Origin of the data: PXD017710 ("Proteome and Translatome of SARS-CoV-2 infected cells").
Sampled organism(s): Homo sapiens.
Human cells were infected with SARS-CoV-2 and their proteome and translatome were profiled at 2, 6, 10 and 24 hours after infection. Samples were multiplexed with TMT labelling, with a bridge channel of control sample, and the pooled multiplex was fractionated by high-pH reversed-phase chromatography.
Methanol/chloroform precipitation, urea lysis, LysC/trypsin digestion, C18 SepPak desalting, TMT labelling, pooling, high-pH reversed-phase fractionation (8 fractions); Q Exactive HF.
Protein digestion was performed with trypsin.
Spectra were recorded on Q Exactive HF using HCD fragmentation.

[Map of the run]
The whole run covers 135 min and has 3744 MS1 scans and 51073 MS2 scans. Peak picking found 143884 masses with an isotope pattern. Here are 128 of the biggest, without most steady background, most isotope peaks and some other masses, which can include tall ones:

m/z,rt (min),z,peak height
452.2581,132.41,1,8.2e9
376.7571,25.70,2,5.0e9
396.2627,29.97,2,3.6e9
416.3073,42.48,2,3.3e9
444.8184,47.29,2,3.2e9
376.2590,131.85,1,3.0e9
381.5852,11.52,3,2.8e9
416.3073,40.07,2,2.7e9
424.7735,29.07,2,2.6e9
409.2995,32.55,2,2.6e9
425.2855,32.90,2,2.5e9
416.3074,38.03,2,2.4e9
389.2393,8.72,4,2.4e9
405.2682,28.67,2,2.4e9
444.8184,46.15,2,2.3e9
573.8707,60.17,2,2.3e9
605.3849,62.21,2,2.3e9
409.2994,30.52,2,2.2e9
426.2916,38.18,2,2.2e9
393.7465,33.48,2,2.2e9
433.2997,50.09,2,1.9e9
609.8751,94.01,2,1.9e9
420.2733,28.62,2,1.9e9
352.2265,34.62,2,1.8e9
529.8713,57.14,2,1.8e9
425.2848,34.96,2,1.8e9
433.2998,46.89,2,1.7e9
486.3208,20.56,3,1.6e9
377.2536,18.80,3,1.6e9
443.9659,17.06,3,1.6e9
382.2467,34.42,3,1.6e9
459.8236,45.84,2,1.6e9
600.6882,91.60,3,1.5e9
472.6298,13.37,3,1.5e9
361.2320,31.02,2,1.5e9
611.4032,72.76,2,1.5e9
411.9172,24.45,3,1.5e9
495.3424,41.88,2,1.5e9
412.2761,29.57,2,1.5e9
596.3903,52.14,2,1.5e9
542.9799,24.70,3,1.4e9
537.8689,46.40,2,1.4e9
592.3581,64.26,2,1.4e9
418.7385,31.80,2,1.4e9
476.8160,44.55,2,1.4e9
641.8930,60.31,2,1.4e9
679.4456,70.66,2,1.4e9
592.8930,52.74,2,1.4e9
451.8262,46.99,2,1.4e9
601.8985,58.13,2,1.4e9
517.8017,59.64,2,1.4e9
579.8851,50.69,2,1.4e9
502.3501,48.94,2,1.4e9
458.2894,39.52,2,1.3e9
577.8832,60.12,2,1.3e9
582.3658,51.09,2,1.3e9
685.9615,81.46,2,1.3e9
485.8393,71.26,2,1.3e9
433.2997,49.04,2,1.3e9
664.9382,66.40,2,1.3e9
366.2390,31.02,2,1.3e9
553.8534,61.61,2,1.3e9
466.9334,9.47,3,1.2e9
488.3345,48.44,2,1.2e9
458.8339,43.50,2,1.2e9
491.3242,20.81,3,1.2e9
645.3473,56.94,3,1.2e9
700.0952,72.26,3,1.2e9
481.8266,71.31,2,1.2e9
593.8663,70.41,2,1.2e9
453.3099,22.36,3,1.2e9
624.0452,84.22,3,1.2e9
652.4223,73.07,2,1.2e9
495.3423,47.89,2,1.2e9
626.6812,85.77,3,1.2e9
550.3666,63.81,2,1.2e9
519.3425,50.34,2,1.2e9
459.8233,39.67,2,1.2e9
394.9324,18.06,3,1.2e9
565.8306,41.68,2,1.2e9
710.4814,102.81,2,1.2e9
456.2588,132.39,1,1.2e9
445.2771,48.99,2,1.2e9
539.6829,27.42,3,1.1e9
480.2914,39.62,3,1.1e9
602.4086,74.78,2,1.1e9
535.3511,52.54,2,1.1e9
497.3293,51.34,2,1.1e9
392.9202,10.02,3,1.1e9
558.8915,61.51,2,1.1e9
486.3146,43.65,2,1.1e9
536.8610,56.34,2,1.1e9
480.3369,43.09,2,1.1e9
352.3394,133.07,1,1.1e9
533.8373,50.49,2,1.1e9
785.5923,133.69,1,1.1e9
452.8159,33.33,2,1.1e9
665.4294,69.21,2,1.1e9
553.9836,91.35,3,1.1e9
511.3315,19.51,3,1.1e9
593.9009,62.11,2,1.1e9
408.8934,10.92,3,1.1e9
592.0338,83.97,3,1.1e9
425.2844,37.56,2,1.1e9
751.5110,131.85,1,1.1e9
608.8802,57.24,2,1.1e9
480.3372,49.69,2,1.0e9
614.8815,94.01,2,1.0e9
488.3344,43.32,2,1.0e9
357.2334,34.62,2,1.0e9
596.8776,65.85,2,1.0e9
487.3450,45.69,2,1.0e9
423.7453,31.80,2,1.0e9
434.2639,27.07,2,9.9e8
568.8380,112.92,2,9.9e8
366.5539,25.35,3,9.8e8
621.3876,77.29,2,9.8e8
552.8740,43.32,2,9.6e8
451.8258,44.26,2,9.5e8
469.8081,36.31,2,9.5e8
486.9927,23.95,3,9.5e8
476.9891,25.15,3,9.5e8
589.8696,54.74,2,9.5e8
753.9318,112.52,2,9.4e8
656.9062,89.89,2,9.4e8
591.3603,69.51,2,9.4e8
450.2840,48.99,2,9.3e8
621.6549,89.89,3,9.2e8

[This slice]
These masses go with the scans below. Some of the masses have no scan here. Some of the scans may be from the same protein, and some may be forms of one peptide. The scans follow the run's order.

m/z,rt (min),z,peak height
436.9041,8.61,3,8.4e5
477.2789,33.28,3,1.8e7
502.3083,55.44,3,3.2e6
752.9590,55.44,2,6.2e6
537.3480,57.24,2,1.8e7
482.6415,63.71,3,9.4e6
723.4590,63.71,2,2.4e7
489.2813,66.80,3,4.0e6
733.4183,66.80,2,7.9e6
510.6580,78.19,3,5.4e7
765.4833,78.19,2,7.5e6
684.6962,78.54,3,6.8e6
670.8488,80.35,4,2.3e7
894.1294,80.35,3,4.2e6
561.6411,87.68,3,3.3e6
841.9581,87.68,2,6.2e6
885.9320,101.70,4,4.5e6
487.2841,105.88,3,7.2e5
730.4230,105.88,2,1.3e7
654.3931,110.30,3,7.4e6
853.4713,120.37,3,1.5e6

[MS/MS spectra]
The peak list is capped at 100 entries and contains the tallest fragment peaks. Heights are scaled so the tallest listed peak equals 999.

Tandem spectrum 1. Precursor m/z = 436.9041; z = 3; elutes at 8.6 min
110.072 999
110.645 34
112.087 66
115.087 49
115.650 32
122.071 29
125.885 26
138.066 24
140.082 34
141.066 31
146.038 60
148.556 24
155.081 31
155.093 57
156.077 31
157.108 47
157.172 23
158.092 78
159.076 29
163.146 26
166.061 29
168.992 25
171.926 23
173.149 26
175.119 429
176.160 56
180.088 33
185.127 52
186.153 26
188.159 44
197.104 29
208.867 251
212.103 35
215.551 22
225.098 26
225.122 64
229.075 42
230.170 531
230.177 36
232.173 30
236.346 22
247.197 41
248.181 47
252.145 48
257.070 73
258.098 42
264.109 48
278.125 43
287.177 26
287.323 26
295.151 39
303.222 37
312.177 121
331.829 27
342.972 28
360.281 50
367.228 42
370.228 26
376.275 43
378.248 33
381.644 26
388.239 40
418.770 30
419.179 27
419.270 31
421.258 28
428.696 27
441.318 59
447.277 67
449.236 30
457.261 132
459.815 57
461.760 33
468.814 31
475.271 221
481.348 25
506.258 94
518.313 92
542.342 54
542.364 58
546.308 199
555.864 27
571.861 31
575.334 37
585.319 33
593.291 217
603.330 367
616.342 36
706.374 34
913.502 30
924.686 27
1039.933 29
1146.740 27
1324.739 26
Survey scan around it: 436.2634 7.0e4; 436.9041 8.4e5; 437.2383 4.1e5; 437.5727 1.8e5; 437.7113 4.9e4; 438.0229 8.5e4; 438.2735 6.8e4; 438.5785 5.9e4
Best candidate: [TMT6plex]-TGSAGLSGHHR, near certain, 99%
Source protein: Spastin (SPAST, Q9UBP0)
Annotated peaks:
ion	m/z
H immonium	110.072
R-NH3 immonium	112.087
internal SA-H2O	141.066
y1-H2O	157.108
y1-NH3	158.092
internal SA	159.076
y1	175.119
y3^2+	225.122
tag ion	230.170
y2-NH3	295.151
a1	303.222
y2	312.177
b2-H2O	370.228
b2	388.239
internal SGHH	419.179
a3	447.277
y3	449.236
b3-H2O	457.261
b3	475.271
y4	506.258
a4	518.313
b4	546.308
a5	575.334
b5-H2O	585.319
y5	593.291
b5	603.330
y6	706.374

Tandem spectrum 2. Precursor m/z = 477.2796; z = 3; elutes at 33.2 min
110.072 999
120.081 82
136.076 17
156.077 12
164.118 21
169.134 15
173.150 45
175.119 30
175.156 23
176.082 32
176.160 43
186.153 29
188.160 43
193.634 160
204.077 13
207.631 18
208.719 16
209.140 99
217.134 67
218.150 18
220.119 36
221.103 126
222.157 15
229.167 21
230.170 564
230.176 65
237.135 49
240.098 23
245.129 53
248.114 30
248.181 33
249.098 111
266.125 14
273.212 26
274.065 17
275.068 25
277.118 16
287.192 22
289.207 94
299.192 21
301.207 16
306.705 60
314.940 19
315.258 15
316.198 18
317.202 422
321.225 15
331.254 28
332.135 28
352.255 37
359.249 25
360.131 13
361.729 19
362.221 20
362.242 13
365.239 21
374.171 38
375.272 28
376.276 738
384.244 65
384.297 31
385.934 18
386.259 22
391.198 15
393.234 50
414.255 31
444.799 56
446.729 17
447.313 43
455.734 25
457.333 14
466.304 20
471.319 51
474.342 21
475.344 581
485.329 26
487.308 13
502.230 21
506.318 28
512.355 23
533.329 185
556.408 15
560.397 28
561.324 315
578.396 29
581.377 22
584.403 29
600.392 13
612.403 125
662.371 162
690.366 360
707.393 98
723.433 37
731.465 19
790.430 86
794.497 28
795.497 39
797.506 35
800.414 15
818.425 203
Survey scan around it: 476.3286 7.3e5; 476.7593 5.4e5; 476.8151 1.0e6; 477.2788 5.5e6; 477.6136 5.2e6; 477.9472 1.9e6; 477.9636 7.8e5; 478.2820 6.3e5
Best candidate: [TMT6plex]-SPFEQHVK[TMT6plex], near certain, 99%
Source protein: Protein FAM3A (FAM3A, P98173)
Annotated peaks:
ion	m/z
H immonium	110.072
F immonium	120.081
internal HV-CO	209.140
internal PF-CO	217.134
tag ion	230.170
internal HV	237.135
internal PF	245.129
internal QH	266.125
internal FE	277.118
a1	289.207
y3^2+	306.705
b1	317.202
y1-NH3	359.249
y4-NH3^2+	362.221
internal PFE	374.171
y1	376.276
a2	386.259
b2	414.255
y2-H2O	457.333
y2	475.344
internal PFEQ	502.230
a3	533.329
b3	561.324
y3	612.403
a4	662.371
b4	690.366
y4-NH3	723.433
a5	790.430
b5-H2O	800.414
b5	818.425

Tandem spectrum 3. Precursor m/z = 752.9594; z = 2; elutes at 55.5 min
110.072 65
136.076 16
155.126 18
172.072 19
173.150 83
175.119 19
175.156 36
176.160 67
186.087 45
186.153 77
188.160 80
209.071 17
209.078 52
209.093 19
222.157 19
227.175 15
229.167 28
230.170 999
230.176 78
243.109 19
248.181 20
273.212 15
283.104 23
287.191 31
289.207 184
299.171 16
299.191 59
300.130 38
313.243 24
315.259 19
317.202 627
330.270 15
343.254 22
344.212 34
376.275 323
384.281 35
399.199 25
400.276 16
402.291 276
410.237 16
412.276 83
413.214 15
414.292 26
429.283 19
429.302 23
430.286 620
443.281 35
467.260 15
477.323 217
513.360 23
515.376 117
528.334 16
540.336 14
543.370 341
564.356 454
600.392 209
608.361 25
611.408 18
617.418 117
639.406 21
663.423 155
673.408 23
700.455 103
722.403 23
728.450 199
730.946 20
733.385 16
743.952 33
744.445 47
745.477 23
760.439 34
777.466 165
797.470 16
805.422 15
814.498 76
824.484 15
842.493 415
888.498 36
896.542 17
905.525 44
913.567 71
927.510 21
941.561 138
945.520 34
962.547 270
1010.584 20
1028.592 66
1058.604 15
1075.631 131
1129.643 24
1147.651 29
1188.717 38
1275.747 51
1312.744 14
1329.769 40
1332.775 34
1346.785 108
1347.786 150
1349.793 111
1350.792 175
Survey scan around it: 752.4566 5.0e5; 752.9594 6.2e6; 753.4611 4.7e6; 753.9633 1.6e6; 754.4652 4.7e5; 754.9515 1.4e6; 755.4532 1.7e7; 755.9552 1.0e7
Best candidate: [TMT6plex]-SLLGQNVSTK[TMT6plex], near certain, 99%
Source protein: Trafficking protein particle complex subunit 9 (TRAPPC9, Q96Q05)
Annotated peaks:
ion	m/z
internal GQ	186.087
internal LL	227.175
tag ion	230.170
internal QN	243.109
a1	289.207
internal LGQ	299.171
internal GQN	300.130
b1	317.202
y1	376.275
internal GQNV	399.199
a2	402.291
b2-H2O	412.276
internal LGQN	413.214
b2	430.286
y2	477.323
a3	515.376
b3	543.370
y3	564.356
b4	600.392
y4	663.423
a5	700.455
b5	728.450
prec-H2O^2+	743.952
prec-NH3^2+	744.445
y5-NH3	760.439
y5	777.466
a6	814.498
b6-H2O	824.484
b6	842.493
y6-NH3	888.498
y6	905.525
a7	913.567
b7	941.561
y7-NH3	945.520
y7	962.547
b8-H2O	1010.584
b8	1028.592
y8-NH3	1058.604
y8	1075.631
b9	1129.643
y9	1188.717

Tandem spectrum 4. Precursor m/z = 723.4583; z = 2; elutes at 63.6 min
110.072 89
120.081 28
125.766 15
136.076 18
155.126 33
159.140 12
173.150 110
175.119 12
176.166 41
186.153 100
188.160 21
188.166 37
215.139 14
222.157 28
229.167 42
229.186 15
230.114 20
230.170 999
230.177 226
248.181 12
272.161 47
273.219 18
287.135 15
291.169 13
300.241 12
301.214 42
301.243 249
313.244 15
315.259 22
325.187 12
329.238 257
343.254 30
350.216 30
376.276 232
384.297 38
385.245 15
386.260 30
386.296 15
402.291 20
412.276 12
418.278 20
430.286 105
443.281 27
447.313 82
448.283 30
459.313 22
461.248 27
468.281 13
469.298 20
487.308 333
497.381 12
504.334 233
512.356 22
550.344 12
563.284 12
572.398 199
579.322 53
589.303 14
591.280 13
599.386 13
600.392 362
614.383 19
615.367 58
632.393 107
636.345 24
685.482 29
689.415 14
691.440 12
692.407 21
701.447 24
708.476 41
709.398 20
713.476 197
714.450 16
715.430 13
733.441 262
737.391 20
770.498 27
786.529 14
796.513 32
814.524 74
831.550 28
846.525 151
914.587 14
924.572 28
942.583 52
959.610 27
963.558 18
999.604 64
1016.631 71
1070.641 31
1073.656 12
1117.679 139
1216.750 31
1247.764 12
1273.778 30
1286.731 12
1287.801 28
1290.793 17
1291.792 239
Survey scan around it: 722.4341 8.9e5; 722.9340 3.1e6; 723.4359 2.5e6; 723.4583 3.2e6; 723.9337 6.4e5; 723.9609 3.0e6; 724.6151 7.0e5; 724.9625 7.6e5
Best candidate: [TMT6plex]-VTGIITQGAK[TMT6plex], near certain, 99%
Source protein: EGF-like repeat and discoidin I-like domain-containing protein 3 (EDIL3, O43854)
Annotated peaks:
ion	m/z
internal IT	215.139
internal TQ	230.114
tag ion	230.170
internal TGI	272.161
internal TQG	287.135
a1	301.243
b1	329.238
y1	376.276
internal TGII	385.245
a2	402.291
b2-H2O	412.276
b2	430.286
y2	447.313
a3	459.313
b3-H2O	469.298
b3	487.308
y3	504.334
a4	572.398
b4	600.392
y4-H2O	614.383
y4-NH3	615.367
y4	632.393
a5	685.482
b5	713.476
prec-H2O^2+	714.450
y5-H2O	715.430
y5	733.441
a6	786.529
b6-H2O	796.513
b6	814.524
y6	846.525
a7	914.587
b7-H2O	924.572
b7	942.583
y7	959.610
b8	999.604
y8	1016.631
b9	1070.641
y9	1117.679

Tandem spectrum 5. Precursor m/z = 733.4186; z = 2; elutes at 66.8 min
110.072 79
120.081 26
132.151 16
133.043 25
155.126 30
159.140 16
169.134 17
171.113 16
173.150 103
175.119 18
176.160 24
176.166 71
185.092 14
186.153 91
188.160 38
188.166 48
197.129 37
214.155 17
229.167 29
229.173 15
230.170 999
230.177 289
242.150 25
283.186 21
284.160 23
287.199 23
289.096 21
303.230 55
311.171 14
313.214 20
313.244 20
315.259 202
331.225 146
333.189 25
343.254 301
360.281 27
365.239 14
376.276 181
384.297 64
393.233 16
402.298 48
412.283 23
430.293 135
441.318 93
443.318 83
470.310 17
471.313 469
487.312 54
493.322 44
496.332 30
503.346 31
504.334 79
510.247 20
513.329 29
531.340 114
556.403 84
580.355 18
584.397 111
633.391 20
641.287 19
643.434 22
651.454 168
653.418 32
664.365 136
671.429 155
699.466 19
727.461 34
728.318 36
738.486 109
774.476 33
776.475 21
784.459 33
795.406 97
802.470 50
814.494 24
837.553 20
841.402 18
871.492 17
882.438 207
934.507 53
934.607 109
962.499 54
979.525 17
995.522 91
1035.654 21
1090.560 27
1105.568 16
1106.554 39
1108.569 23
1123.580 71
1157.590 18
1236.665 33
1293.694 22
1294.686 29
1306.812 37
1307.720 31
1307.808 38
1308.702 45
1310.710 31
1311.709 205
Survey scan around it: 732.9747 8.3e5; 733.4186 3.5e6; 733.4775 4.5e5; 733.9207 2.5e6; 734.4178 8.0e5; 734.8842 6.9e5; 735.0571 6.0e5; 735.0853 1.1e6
Best candidate: [TMT6plex]-LQISMC[Carbamidomethyl]QK[TMT6plex], near certain, 99%
Source protein: Peptidyl-prolyl cis-trans isomerase FKBP5 (FKBP5, Q13451)
Annotated peaks:
ion	m/z
C(cam) immonium	133.043
tag ion	230.170
a1	315.259
b1	343.254
y1	376.276
a2	443.318
b2	471.313
y2-NH3	487.312
y2	504.334
a3	556.403
b3	584.397
a4	643.434
b4-H2O	653.418
y3	664.365
b4	671.429
a5	774.476
b5-H2O	784.459
y4	795.406
b5	802.470
y5	882.438
a6	934.507
b6	962.499
y6	995.522
b7	1090.560
y7-H2O	1105.568
y7-NH3	1106.554
y7	1123.580

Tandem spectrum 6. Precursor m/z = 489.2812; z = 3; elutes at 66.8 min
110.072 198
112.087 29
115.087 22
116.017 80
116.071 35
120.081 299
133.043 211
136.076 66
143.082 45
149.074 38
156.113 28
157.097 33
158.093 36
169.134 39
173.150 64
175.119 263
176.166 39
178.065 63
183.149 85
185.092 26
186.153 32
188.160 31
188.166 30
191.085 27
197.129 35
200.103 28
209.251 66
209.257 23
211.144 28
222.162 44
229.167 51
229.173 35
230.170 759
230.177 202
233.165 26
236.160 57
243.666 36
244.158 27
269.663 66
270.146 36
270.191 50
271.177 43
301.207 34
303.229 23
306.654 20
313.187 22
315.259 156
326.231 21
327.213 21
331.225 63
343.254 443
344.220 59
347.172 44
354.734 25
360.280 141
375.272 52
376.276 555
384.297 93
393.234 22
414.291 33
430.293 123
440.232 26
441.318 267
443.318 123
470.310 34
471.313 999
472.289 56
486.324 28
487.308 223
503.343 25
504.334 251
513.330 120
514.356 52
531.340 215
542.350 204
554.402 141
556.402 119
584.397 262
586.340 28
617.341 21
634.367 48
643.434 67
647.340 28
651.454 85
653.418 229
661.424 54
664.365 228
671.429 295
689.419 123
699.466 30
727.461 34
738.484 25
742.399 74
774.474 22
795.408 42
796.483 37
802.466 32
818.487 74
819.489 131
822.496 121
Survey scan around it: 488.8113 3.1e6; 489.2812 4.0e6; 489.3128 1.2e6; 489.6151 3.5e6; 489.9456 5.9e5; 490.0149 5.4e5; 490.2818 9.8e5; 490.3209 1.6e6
The same neutral mass as scan 5, in a different charge state and at about the same time. The peaks in common include scan 5's b2, b3, b4, b5, y1, y2, y3 and y4.
Best candidate: [TMT6plex]-LQISMC[Carbamidomethyl]QK[TMT6plex], near certain, 99%
Source protein: Peptidyl-prolyl cis-trans isomerase FKBP5 (FKBP5, Q13451)
Annotated peaks:
ion	m/z
C(cam) immonium	133.043
tag ion	230.170
y2-NH3^2+	244.158
a1	315.259
b1	343.254
y1	376.276
a2	443.318
b2	471.313
y2-H2O	486.324
y2-NH3	487.308
y2	504.334
a3	556.402
b3	584.397
a4	643.434
y3-NH3	647.340
b4-H2O	653.418
y3	664.365
b4	671.429
a5	774.474
y4	795.408
b5	802.466

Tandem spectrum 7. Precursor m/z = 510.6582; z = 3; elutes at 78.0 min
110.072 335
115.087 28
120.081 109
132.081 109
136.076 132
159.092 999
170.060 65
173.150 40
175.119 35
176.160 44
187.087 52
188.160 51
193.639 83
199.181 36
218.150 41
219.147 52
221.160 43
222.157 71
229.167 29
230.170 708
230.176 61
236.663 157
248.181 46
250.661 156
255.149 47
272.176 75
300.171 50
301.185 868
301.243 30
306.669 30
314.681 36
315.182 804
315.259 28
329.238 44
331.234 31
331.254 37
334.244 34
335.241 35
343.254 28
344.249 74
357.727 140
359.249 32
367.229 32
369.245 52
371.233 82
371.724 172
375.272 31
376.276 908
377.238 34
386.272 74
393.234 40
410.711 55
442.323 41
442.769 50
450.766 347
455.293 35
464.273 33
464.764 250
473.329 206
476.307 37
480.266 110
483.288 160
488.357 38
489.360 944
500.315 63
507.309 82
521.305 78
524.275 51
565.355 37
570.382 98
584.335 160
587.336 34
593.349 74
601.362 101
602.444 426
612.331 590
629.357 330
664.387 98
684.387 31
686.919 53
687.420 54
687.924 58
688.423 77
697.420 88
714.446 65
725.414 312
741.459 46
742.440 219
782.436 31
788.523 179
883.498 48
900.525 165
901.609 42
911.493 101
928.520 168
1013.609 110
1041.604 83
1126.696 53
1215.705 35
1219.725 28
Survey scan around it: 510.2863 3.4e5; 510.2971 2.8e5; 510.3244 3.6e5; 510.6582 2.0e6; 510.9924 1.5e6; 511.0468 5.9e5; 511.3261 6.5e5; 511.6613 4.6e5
Best candidate: [TMT6plex]-RNEIWLLK[TMT6plex], near certain, 99%
Source protein: Heme-binding protein 1 (HEBP1, Q9NRV9)
Annotated peaks:
ion	m/z
W immonium	159.092
b1^2+	193.639
tag ion	230.170
b2^2+	250.661
internal IW-CO	272.176
internal IW	300.171
b3-NH3^2+	306.669
b3^2+	315.182
y1-NH3	359.249
b4^2+	371.724
y1	376.276
b1	386.272
b5^2+	464.764
b2-NH3	483.288
y2	489.360
b2	500.315
b6^2+	521.305
a3	601.362
y3	602.444
b3-NH3	612.331
b3	629.357
a4	714.446
b4-NH3	725.414
b4	742.440
y4	788.523
a5	900.525
y5	901.609
b5-NH3	911.493
b5	928.520
a6	1013.609
b6	1041.604

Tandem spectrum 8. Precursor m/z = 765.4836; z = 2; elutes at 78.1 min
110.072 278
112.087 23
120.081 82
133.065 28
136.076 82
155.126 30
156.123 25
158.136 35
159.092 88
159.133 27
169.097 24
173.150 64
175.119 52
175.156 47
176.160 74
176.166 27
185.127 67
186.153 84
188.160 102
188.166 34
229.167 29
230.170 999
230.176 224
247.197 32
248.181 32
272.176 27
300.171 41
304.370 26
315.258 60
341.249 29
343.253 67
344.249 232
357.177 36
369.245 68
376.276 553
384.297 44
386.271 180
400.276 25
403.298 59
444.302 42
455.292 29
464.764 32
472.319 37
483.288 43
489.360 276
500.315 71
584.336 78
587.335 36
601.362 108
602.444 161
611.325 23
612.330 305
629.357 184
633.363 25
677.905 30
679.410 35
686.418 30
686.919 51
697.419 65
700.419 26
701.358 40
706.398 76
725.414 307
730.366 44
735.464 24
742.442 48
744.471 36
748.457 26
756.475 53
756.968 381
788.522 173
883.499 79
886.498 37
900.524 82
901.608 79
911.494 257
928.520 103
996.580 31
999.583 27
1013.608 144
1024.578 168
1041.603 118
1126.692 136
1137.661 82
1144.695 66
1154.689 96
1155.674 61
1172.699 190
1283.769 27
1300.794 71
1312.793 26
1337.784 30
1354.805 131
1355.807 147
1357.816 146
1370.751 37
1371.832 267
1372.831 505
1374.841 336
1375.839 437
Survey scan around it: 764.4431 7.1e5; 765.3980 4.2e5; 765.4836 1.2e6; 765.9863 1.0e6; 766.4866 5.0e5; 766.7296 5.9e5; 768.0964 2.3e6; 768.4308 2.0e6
The same neutral mass as scan 7, in a different charge state and at about the same time. The peaks in common include scan 7's b5, b5^2+, b6, y1, y2, y3, y4 and y5.
Best candidate: [TMT6plex]-RNEIWLLK[TMT6plex], near certain, 99%
Source protein: Heme-binding protein 1 (HEBP1, Q9NRV9)
Annotated peaks:
ion	m/z
R-NH3 immonium	112.087
W immonium	159.092
tag ion	230.170
internal NEI	357.177
y1	376.276
b1	386.271
b5^2+	464.764
a2	472.319
b2-NH3	483.288
y2	489.360
b2	500.315
a3	601.362
y3	602.444
b3-NH3	612.330
b3	629.357
b4-NH3	725.414
b4	742.442
prec-H2O^2+	756.475
prec-NH3^2+	756.968
y4	788.522
a5	900.524
y5	901.608
b5-NH3	911.494
b5	928.520
a6	1013.608
b6-NH3	1024.578
b6	1041.603
y7-H2O	1126.692
b7-NH3	1137.661
y7	1144.695
b7	1154.689

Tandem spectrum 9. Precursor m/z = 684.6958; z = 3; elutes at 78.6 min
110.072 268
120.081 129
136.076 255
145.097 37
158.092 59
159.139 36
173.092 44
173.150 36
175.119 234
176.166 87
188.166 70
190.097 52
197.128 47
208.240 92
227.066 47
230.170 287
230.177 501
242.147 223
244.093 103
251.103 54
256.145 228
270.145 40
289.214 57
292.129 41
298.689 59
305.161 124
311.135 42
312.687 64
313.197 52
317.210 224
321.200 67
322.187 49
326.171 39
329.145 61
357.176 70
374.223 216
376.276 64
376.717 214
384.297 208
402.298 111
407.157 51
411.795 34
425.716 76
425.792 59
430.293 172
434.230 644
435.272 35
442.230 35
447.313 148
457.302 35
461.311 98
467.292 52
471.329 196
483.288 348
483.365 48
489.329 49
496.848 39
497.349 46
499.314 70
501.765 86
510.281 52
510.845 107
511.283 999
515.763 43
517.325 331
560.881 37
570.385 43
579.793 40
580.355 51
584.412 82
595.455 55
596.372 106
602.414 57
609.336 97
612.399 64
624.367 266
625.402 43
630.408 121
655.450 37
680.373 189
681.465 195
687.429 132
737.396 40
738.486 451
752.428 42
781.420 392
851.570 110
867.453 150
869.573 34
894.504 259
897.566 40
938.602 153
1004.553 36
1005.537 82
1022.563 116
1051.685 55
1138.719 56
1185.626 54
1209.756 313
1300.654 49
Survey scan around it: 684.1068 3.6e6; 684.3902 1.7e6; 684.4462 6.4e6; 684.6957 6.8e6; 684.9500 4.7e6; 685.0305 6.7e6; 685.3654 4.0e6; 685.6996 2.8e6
Best candidate: [TMT6plex]-SGHIQDYQITASSIFR, near certain, 99%
Source protein: EGF-like repeat and discoidin I-like domain-containing protein 3 (EDIL3, O43854)
Annotated peaks:
ion	m/z
H immonium	110.072
F immonium	120.081
Y immonium	136.076
internal TA-CO	145.097
y1-NH3	158.092
internal TA	173.092
y1	175.119
tag ion	230.170
internal QD	244.093
b3^2+	256.145
internal YQ	292.129
y2-NH3	305.161
b4^2+	312.687
y2	322.187
internal IQD	357.176
b2	374.223
b5^2+	376.717
internal QDY	407.157
b6-NH3^2+	425.716
b6^2+	434.230
y3	435.272
a3	483.288
b3	511.283
b7^2+	515.763
b8^2+	579.793
a4	596.372
y5	609.336
b4	624.367
y6	680.373
b5	752.428
y7	781.420
b6	867.453
y8	894.504
y9-H2O	1004.553
y9-NH3	1005.537
y9	1022.563
y10	1185.626
y11	1300.654

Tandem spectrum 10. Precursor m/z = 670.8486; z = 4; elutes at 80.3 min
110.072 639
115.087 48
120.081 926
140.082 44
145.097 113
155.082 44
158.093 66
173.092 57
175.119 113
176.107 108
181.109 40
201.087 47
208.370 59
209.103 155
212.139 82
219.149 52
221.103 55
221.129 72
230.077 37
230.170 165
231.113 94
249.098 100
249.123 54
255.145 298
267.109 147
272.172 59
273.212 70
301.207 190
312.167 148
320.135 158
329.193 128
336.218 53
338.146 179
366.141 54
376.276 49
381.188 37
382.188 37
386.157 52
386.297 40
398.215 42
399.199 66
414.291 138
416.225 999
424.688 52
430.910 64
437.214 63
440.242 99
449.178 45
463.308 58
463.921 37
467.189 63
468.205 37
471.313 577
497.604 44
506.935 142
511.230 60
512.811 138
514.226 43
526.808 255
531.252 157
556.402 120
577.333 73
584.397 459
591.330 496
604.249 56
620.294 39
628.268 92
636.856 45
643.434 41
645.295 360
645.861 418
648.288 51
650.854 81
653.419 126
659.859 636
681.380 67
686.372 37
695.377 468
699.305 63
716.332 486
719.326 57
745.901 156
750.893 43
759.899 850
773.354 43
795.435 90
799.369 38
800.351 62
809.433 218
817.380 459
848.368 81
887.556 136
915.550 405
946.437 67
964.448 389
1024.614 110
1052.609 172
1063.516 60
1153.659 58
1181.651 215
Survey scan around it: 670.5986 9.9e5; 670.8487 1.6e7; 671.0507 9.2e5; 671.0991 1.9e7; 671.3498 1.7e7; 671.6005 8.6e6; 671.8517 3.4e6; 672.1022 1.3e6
Best candidate: [TMT6plex]-ALGISPFHEHAEVVFTANDSGPR, near certain, 99%
Source protein: Transthyretin (TTR, P02766)
Annotated peaks:
ion	m/z
H immonium	110.072
F immonium	120.081
internal TA-CO	145.097
internal GP	155.082
y1-NH3	158.093
internal TA	173.092
y1	175.119
internal HA-CO	181.109
internal AE	201.087
internal HA	209.103
internal FT-CO	221.129
internal ND	230.077
tag ion	230.170
internal FT-H2O	231.113
internal HE-H2O	249.098
internal FT	249.123
y2-NH3	255.145
internal HE	267.109
y2	272.172
a1	273.212
b1	301.207
y3-NH3	312.167
internal EHA-H2O	320.135
y3	329.193
internal EHA	338.146
internal PFH	382.188
a2	386.297
y4-H2O	398.215
y4-NH3	399.199
b2	414.291
y4	416.225
internal HAEV	437.214
b10^3+	440.242
b11^3+	463.921
internal EHAE	467.189
b3	471.313
b12^3+	506.935
internal PFHE	511.230
y5-NH3	514.226
b8^2+	526.808
y5	531.252
a4	556.402
b4	584.397
b9^2+	591.330
y6-NH3	628.268
y6	645.295
internal PFHEH	648.288
b10-H2O^2+	650.854
b5-H2O	653.419
b10^2+	659.859
b11-H2O^2+	686.372
b11^2+	695.377
y7-NH3	699.305
y7	716.332
internal PFHEHA	719.326
b12-H2O^2+	750.893
b12^2+	759.899
y8-H2O	799.369
y8-NH3	800.351
b13^2+	809.433
y8	817.380
a7	887.556
b7	915.550
y9-H2O	946.437
y9	964.448
a8	1024.614
b8	1052.609
y10	1063.516
a9	1153.659
b9	1181.651

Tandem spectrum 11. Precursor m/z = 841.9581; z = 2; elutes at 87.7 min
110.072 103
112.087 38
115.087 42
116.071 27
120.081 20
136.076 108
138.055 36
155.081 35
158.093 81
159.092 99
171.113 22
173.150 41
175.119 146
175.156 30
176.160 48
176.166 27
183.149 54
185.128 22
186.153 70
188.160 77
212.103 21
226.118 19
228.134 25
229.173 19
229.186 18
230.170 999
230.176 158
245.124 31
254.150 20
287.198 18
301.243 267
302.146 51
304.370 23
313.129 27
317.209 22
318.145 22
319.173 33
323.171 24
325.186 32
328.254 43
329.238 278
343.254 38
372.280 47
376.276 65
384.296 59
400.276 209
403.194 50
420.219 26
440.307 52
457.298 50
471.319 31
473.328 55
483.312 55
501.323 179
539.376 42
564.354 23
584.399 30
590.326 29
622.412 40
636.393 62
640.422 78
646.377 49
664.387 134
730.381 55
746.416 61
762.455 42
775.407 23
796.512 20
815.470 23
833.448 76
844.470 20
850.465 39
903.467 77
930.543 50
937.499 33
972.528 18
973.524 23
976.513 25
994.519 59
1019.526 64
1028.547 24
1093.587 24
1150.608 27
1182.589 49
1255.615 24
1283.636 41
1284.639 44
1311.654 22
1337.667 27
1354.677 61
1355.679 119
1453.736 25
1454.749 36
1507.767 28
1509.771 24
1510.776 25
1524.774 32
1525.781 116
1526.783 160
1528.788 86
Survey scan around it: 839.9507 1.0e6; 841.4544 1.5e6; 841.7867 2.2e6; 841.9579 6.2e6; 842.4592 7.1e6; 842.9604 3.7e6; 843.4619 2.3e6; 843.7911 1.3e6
Best candidate: [TMT6plex]-VATYWSGVGLTGSR, near certain, 99%
Source protein: Uridine diphosphate glucose pyrophosphatase NUDT14 (NUDT14, O95848)
Annotated peaks:
ion	m/z
R-NH3 immonium	112.087
Y immonium	136.076
y1-NH3	158.093
W immonium	159.092
y1	175.119
tag ion	230.170
y2-NH3	245.124
a1	301.243
y3-NH3	302.146
y3	319.173
b1	329.238
a2	372.280
b2	400.276
y4-NH3	403.194
y4	420.219
a3	473.328
b3-H2O	483.312
b3	501.323
y6	590.326
a4	636.393
b4-H2O	646.377
b4	664.387
y8	746.416
y9	833.448
b5	850.465
b6	937.499
b7-H2O	976.513
b7	994.519
y10	1019.526
b8	1093.587
b9	1150.608
y11	1182.589
y12	1283.636
y12 iso1	1284.639
y13	1354.677

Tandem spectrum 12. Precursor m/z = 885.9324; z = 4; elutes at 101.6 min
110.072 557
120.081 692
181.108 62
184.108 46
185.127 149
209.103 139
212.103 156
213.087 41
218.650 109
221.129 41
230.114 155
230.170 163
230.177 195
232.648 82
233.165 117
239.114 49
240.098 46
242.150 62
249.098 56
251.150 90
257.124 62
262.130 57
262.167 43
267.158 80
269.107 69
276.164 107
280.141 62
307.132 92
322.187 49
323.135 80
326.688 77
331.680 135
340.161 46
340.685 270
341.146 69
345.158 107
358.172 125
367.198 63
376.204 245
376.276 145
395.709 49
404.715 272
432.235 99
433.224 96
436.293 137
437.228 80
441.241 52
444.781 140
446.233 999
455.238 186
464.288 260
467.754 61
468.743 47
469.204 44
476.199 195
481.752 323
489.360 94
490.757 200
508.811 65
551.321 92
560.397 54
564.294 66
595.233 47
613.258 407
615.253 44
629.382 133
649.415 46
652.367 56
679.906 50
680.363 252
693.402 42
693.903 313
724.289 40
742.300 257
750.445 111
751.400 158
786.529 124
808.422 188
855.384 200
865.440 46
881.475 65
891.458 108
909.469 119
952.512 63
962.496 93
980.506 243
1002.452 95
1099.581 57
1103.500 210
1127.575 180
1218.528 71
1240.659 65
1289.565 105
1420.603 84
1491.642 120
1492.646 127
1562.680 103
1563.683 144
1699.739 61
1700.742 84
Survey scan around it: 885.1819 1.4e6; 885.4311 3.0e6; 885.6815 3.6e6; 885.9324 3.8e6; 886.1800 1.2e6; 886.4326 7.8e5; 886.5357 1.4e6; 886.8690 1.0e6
Best candidate: none found

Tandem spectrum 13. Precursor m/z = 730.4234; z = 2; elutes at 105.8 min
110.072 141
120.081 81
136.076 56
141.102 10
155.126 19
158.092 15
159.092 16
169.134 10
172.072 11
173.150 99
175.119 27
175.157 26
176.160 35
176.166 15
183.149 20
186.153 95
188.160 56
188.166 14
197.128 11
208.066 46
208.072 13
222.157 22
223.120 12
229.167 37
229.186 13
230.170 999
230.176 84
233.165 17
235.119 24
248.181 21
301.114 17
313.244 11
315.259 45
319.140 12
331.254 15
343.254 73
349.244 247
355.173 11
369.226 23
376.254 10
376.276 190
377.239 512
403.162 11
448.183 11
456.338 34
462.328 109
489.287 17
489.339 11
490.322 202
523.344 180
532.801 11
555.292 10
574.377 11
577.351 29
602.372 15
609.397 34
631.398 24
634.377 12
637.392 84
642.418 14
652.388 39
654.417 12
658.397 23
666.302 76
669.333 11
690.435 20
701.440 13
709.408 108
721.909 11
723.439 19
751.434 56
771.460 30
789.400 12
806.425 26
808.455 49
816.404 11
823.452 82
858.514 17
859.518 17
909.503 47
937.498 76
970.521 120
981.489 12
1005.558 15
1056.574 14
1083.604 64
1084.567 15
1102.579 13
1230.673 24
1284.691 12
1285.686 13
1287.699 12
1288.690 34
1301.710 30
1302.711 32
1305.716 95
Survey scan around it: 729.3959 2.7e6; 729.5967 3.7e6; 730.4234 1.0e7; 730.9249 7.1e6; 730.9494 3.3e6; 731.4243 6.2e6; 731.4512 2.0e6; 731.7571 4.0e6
Best candidate: [TMT6plex]-FIFNGEFK[TMT6plex], near certain, 99%
Source protein: Cullin-4A (CUL4A, Q13619)
Annotated peaks:
ion	m/z
F immonium	120.081
internal NG	172.072
tag ion	230.170
internal NGE	301.114
internal FNG	319.140
a1	349.244
y1	376.276
b1	377.239
internal FNGE	448.183
a2	462.328
b2	490.322
y2	523.344
a3	609.397
y3-H2O	634.377
b3	637.392
y3	652.388
y4	709.408
prec-NH3^2+	721.909
a4	723.439
b4	751.434
y5-NH3	806.425
b5	808.455
y5	823.452
a6	909.503
b6	937.498
y6	970.521
a7	1056.574
y7	1083.604
b7	1084.567

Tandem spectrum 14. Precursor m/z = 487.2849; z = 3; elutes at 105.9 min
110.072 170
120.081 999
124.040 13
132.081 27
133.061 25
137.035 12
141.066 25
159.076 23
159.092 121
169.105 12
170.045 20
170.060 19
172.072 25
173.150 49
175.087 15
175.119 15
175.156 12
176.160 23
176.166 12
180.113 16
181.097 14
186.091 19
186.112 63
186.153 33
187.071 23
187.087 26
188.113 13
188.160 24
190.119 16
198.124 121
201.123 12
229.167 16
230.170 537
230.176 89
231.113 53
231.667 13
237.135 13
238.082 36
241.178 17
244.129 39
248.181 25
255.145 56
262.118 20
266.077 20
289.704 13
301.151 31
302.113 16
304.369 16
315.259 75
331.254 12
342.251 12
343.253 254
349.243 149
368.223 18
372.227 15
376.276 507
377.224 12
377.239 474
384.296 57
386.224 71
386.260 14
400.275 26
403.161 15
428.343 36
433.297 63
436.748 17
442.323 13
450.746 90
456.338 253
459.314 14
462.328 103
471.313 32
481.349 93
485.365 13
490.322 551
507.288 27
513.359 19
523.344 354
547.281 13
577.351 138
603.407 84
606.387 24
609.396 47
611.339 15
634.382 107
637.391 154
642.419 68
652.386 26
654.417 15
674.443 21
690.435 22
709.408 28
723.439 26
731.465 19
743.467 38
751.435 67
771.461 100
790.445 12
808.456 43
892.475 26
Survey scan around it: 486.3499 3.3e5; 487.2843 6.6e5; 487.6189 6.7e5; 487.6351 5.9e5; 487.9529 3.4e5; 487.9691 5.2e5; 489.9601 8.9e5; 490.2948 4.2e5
Same neutral mass as scan 13, in a different charge state and at about the same time. The peaks in common include that scan's b2, b3, b4, b5, y1, y2, y3 and y4.
Best candidate: [TMT6plex]-FIFNGEFK[TMT6plex], near certain, 99%
Source protein: Cullin-4A (CUL4A, Q13619)
Annotated peaks:
ion	m/z
F immonium	120.081
internal GE-CO	159.076
internal NG	172.072
internal GE	187.071
tag ion	230.170
internal FN	262.118
a1	349.243
y1	376.276
b1	377.239
a2	462.328
b2	490.322
y2	523.344
a3	609.396
y3-H2O	634.382
b3	637.391
y3	652.386
y4	709.408
a4	723.439
b4	751.435
b5-H2O	790.445
b5	808.456

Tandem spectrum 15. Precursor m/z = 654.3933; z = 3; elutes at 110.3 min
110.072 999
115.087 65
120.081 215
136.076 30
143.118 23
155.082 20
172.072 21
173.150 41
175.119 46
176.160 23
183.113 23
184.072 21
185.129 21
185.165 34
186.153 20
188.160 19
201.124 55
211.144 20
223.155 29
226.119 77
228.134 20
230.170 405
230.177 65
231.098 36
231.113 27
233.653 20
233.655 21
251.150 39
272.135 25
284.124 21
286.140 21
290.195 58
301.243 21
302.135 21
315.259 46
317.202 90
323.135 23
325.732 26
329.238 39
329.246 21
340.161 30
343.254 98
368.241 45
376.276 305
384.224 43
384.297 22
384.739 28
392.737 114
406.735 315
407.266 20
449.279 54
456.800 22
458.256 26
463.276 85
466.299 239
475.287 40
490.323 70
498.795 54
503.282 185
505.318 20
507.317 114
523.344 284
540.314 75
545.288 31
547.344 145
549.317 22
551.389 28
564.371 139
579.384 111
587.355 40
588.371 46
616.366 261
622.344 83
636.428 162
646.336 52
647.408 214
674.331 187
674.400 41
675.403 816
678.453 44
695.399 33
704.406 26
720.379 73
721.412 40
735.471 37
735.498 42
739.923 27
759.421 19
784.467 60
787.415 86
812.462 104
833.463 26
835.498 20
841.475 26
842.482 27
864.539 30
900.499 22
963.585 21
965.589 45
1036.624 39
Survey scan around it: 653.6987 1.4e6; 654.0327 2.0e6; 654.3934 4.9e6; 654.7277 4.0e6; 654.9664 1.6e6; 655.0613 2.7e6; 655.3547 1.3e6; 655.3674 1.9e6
Best candidate: [TMT6plex]-LFGQHLATEVIFK[TMT6plex], near certain, 99%
Source protein: Torsin-1B (TOR1B, O14657)
Annotated peaks:
ion	m/z
H immonium	110.072
F immonium	120.081
internal LA	185.129
internal HL-CO	223.155
tag ion	230.170
internal TE	231.098
internal HL	251.150
internal ATE-H2O	284.124
internal ATE	302.135
a1	315.259
b1	343.254
y1	376.276
b5^2+	406.735
b6^2+	463.276
b2	490.323
b7^2+	498.795
y2	523.344
b8-H2O^2+	540.314
b3	547.344
b8^2+	549.317
y3	636.428
a4	647.408
b4	675.403
y4	735.498
a5	784.467
b5	812.462
y5	864.539
y6	965.589
y7	1036.624

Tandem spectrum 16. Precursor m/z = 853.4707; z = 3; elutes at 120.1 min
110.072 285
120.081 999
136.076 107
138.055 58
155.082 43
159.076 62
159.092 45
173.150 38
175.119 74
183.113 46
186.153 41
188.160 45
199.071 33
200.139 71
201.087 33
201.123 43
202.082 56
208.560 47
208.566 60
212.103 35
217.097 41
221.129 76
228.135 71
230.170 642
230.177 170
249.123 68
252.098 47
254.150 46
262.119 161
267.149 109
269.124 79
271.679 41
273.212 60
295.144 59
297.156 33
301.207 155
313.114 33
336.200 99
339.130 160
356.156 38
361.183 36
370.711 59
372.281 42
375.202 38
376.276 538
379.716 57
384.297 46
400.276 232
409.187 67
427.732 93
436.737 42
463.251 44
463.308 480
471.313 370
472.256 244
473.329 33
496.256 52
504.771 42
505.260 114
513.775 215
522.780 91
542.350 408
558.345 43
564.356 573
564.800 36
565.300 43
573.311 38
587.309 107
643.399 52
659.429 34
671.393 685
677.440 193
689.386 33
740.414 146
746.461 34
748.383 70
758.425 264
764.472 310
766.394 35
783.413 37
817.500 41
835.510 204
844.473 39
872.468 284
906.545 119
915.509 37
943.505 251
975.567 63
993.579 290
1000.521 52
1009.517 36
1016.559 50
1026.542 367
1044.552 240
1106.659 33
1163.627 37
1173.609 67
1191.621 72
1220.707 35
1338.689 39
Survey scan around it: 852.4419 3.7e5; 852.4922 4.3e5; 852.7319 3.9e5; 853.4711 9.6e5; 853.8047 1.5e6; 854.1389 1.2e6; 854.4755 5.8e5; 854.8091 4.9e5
Best candidate: [TMT6plex]-AVAAESNATFFNISAASLTSK[TMT6plex], near certain, 99%
Source protein: Spastin (SPAST, Q9UBP0)
Annotated peaks:
ion	m/z
F immonium	120.081
internal SA	159.076
internal IS-H2O	183.113
internal NI-CO	200.139
internal AE	201.087
internal IS	201.123
internal SN	202.082
internal TF-CO	221.129
internal NI	228.135
tag ion	230.170
internal TF	249.123
internal FN	262.119
internal FF-CO	267.149
a1	273.212
internal FF	295.144
b1	301.207
a2	372.281
internal FNI	375.202
y1	376.276
b2	400.276
internal FFN	409.187
y2	463.308
b3	471.313
b4	542.350
y3	564.356
a5	643.399
y4-H2O	659.429
b5	671.393
y4	677.440
b6-H2O	740.414
y5-H2O	746.461
b6	758.425
y5	764.472
y6-H2O	817.500
y6	835.510
a7	844.473
b7	872.468
y7	906.545
a8	915.509
b8	943.505
y8-H2O	975.567
y8	993.579
y17-NH3^2+	1000.521
a9	1016.559
b9-H2O	1026.542
b9	1044.552
y9	1106.659
a10	1163.627
b10-H2O	1173.609
b10	1191.621
y10	1220.707
b11	1338.689

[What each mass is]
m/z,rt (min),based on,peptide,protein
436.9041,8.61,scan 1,[TMT6plex]-TGSAGLSGHHR,SPAST
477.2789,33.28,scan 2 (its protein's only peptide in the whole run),[TMT6plex]-SPFEQHVK[TMT6plex],FAM3A (rests on one peptide)
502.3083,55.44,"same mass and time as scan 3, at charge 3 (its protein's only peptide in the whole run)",[TMT6plex]-SLLGQNVSTK[TMT6plex],TRAPPC9 (rests on one peptide)
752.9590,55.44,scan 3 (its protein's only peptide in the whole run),[TMT6plex]-SLLGQNVSTK[TMT6plex],TRAPPC9 (rests on one peptide)
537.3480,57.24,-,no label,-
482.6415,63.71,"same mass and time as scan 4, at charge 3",[TMT6plex]-VTGIITQGAK[TMT6plex],EDIL3
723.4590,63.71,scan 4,[TMT6plex]-VTGIITQGAK[TMT6plex],EDIL3
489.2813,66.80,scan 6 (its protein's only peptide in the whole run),[TMT6plex]-LQISMC[Carbamidomethyl]QK[TMT6plex],FKBP5 (rests on one peptide)
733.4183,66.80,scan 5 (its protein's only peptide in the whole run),[TMT6plex]-LQISMC[Carbamidomethyl]QK[TMT6plex],FKBP5 (rests on one peptide)
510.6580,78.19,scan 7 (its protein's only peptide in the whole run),[TMT6plex]-RNEIWLLK[TMT6plex],HEBP1 (rests on one peptide)
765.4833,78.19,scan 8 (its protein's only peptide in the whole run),[TMT6plex]-RNEIWLLK[TMT6plex],HEBP1 (rests on one peptide)
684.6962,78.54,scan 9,[TMT6plex]-SGHIQDYQITASSIFR,EDIL3
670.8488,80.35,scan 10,[TMT6plex]-ALGISPFHEHAEVVFTANDSGPR,TTR
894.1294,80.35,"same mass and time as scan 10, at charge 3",[TMT6plex]-ALGISPFHEHAEVVFTANDSGPR,TTR
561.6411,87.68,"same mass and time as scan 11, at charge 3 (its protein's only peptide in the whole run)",[TMT6plex]-VATYWSGVGLTGSR,NUDT14 (rests on one peptide)
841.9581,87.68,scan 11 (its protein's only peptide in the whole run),[TMT6plex]-VATYWSGVGLTGSR,NUDT14 (rests on one peptide)
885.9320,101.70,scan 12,no label,-
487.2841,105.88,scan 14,[TMT6plex]-FIFNGEFK[TMT6plex],CUL4A
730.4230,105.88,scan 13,[TMT6plex]-FIFNGEFK[TMT6plex],CUL4A
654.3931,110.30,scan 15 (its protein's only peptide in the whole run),[TMT6plex]-LFGQHLATEVIFK[TMT6plex],TOR1B (rests on one peptide)
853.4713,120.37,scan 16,[TMT6plex]-AVAAESNATFFNISAASLTSK[TMT6plex],SPAST

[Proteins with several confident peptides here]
- Scans 1 and 16: 2 peptides of Spastin (SPAST, Q9UBP0). These scans cover residues 255-265 and 394-414 of its 616 residues.
- Scans 4 and 9: 2 peptides of EGF-like repeat and discoidin I-like domain-containing protein 3 (EDIL3, O43854). These scans cover residues 327-342 and 388-397 of its 480 residues.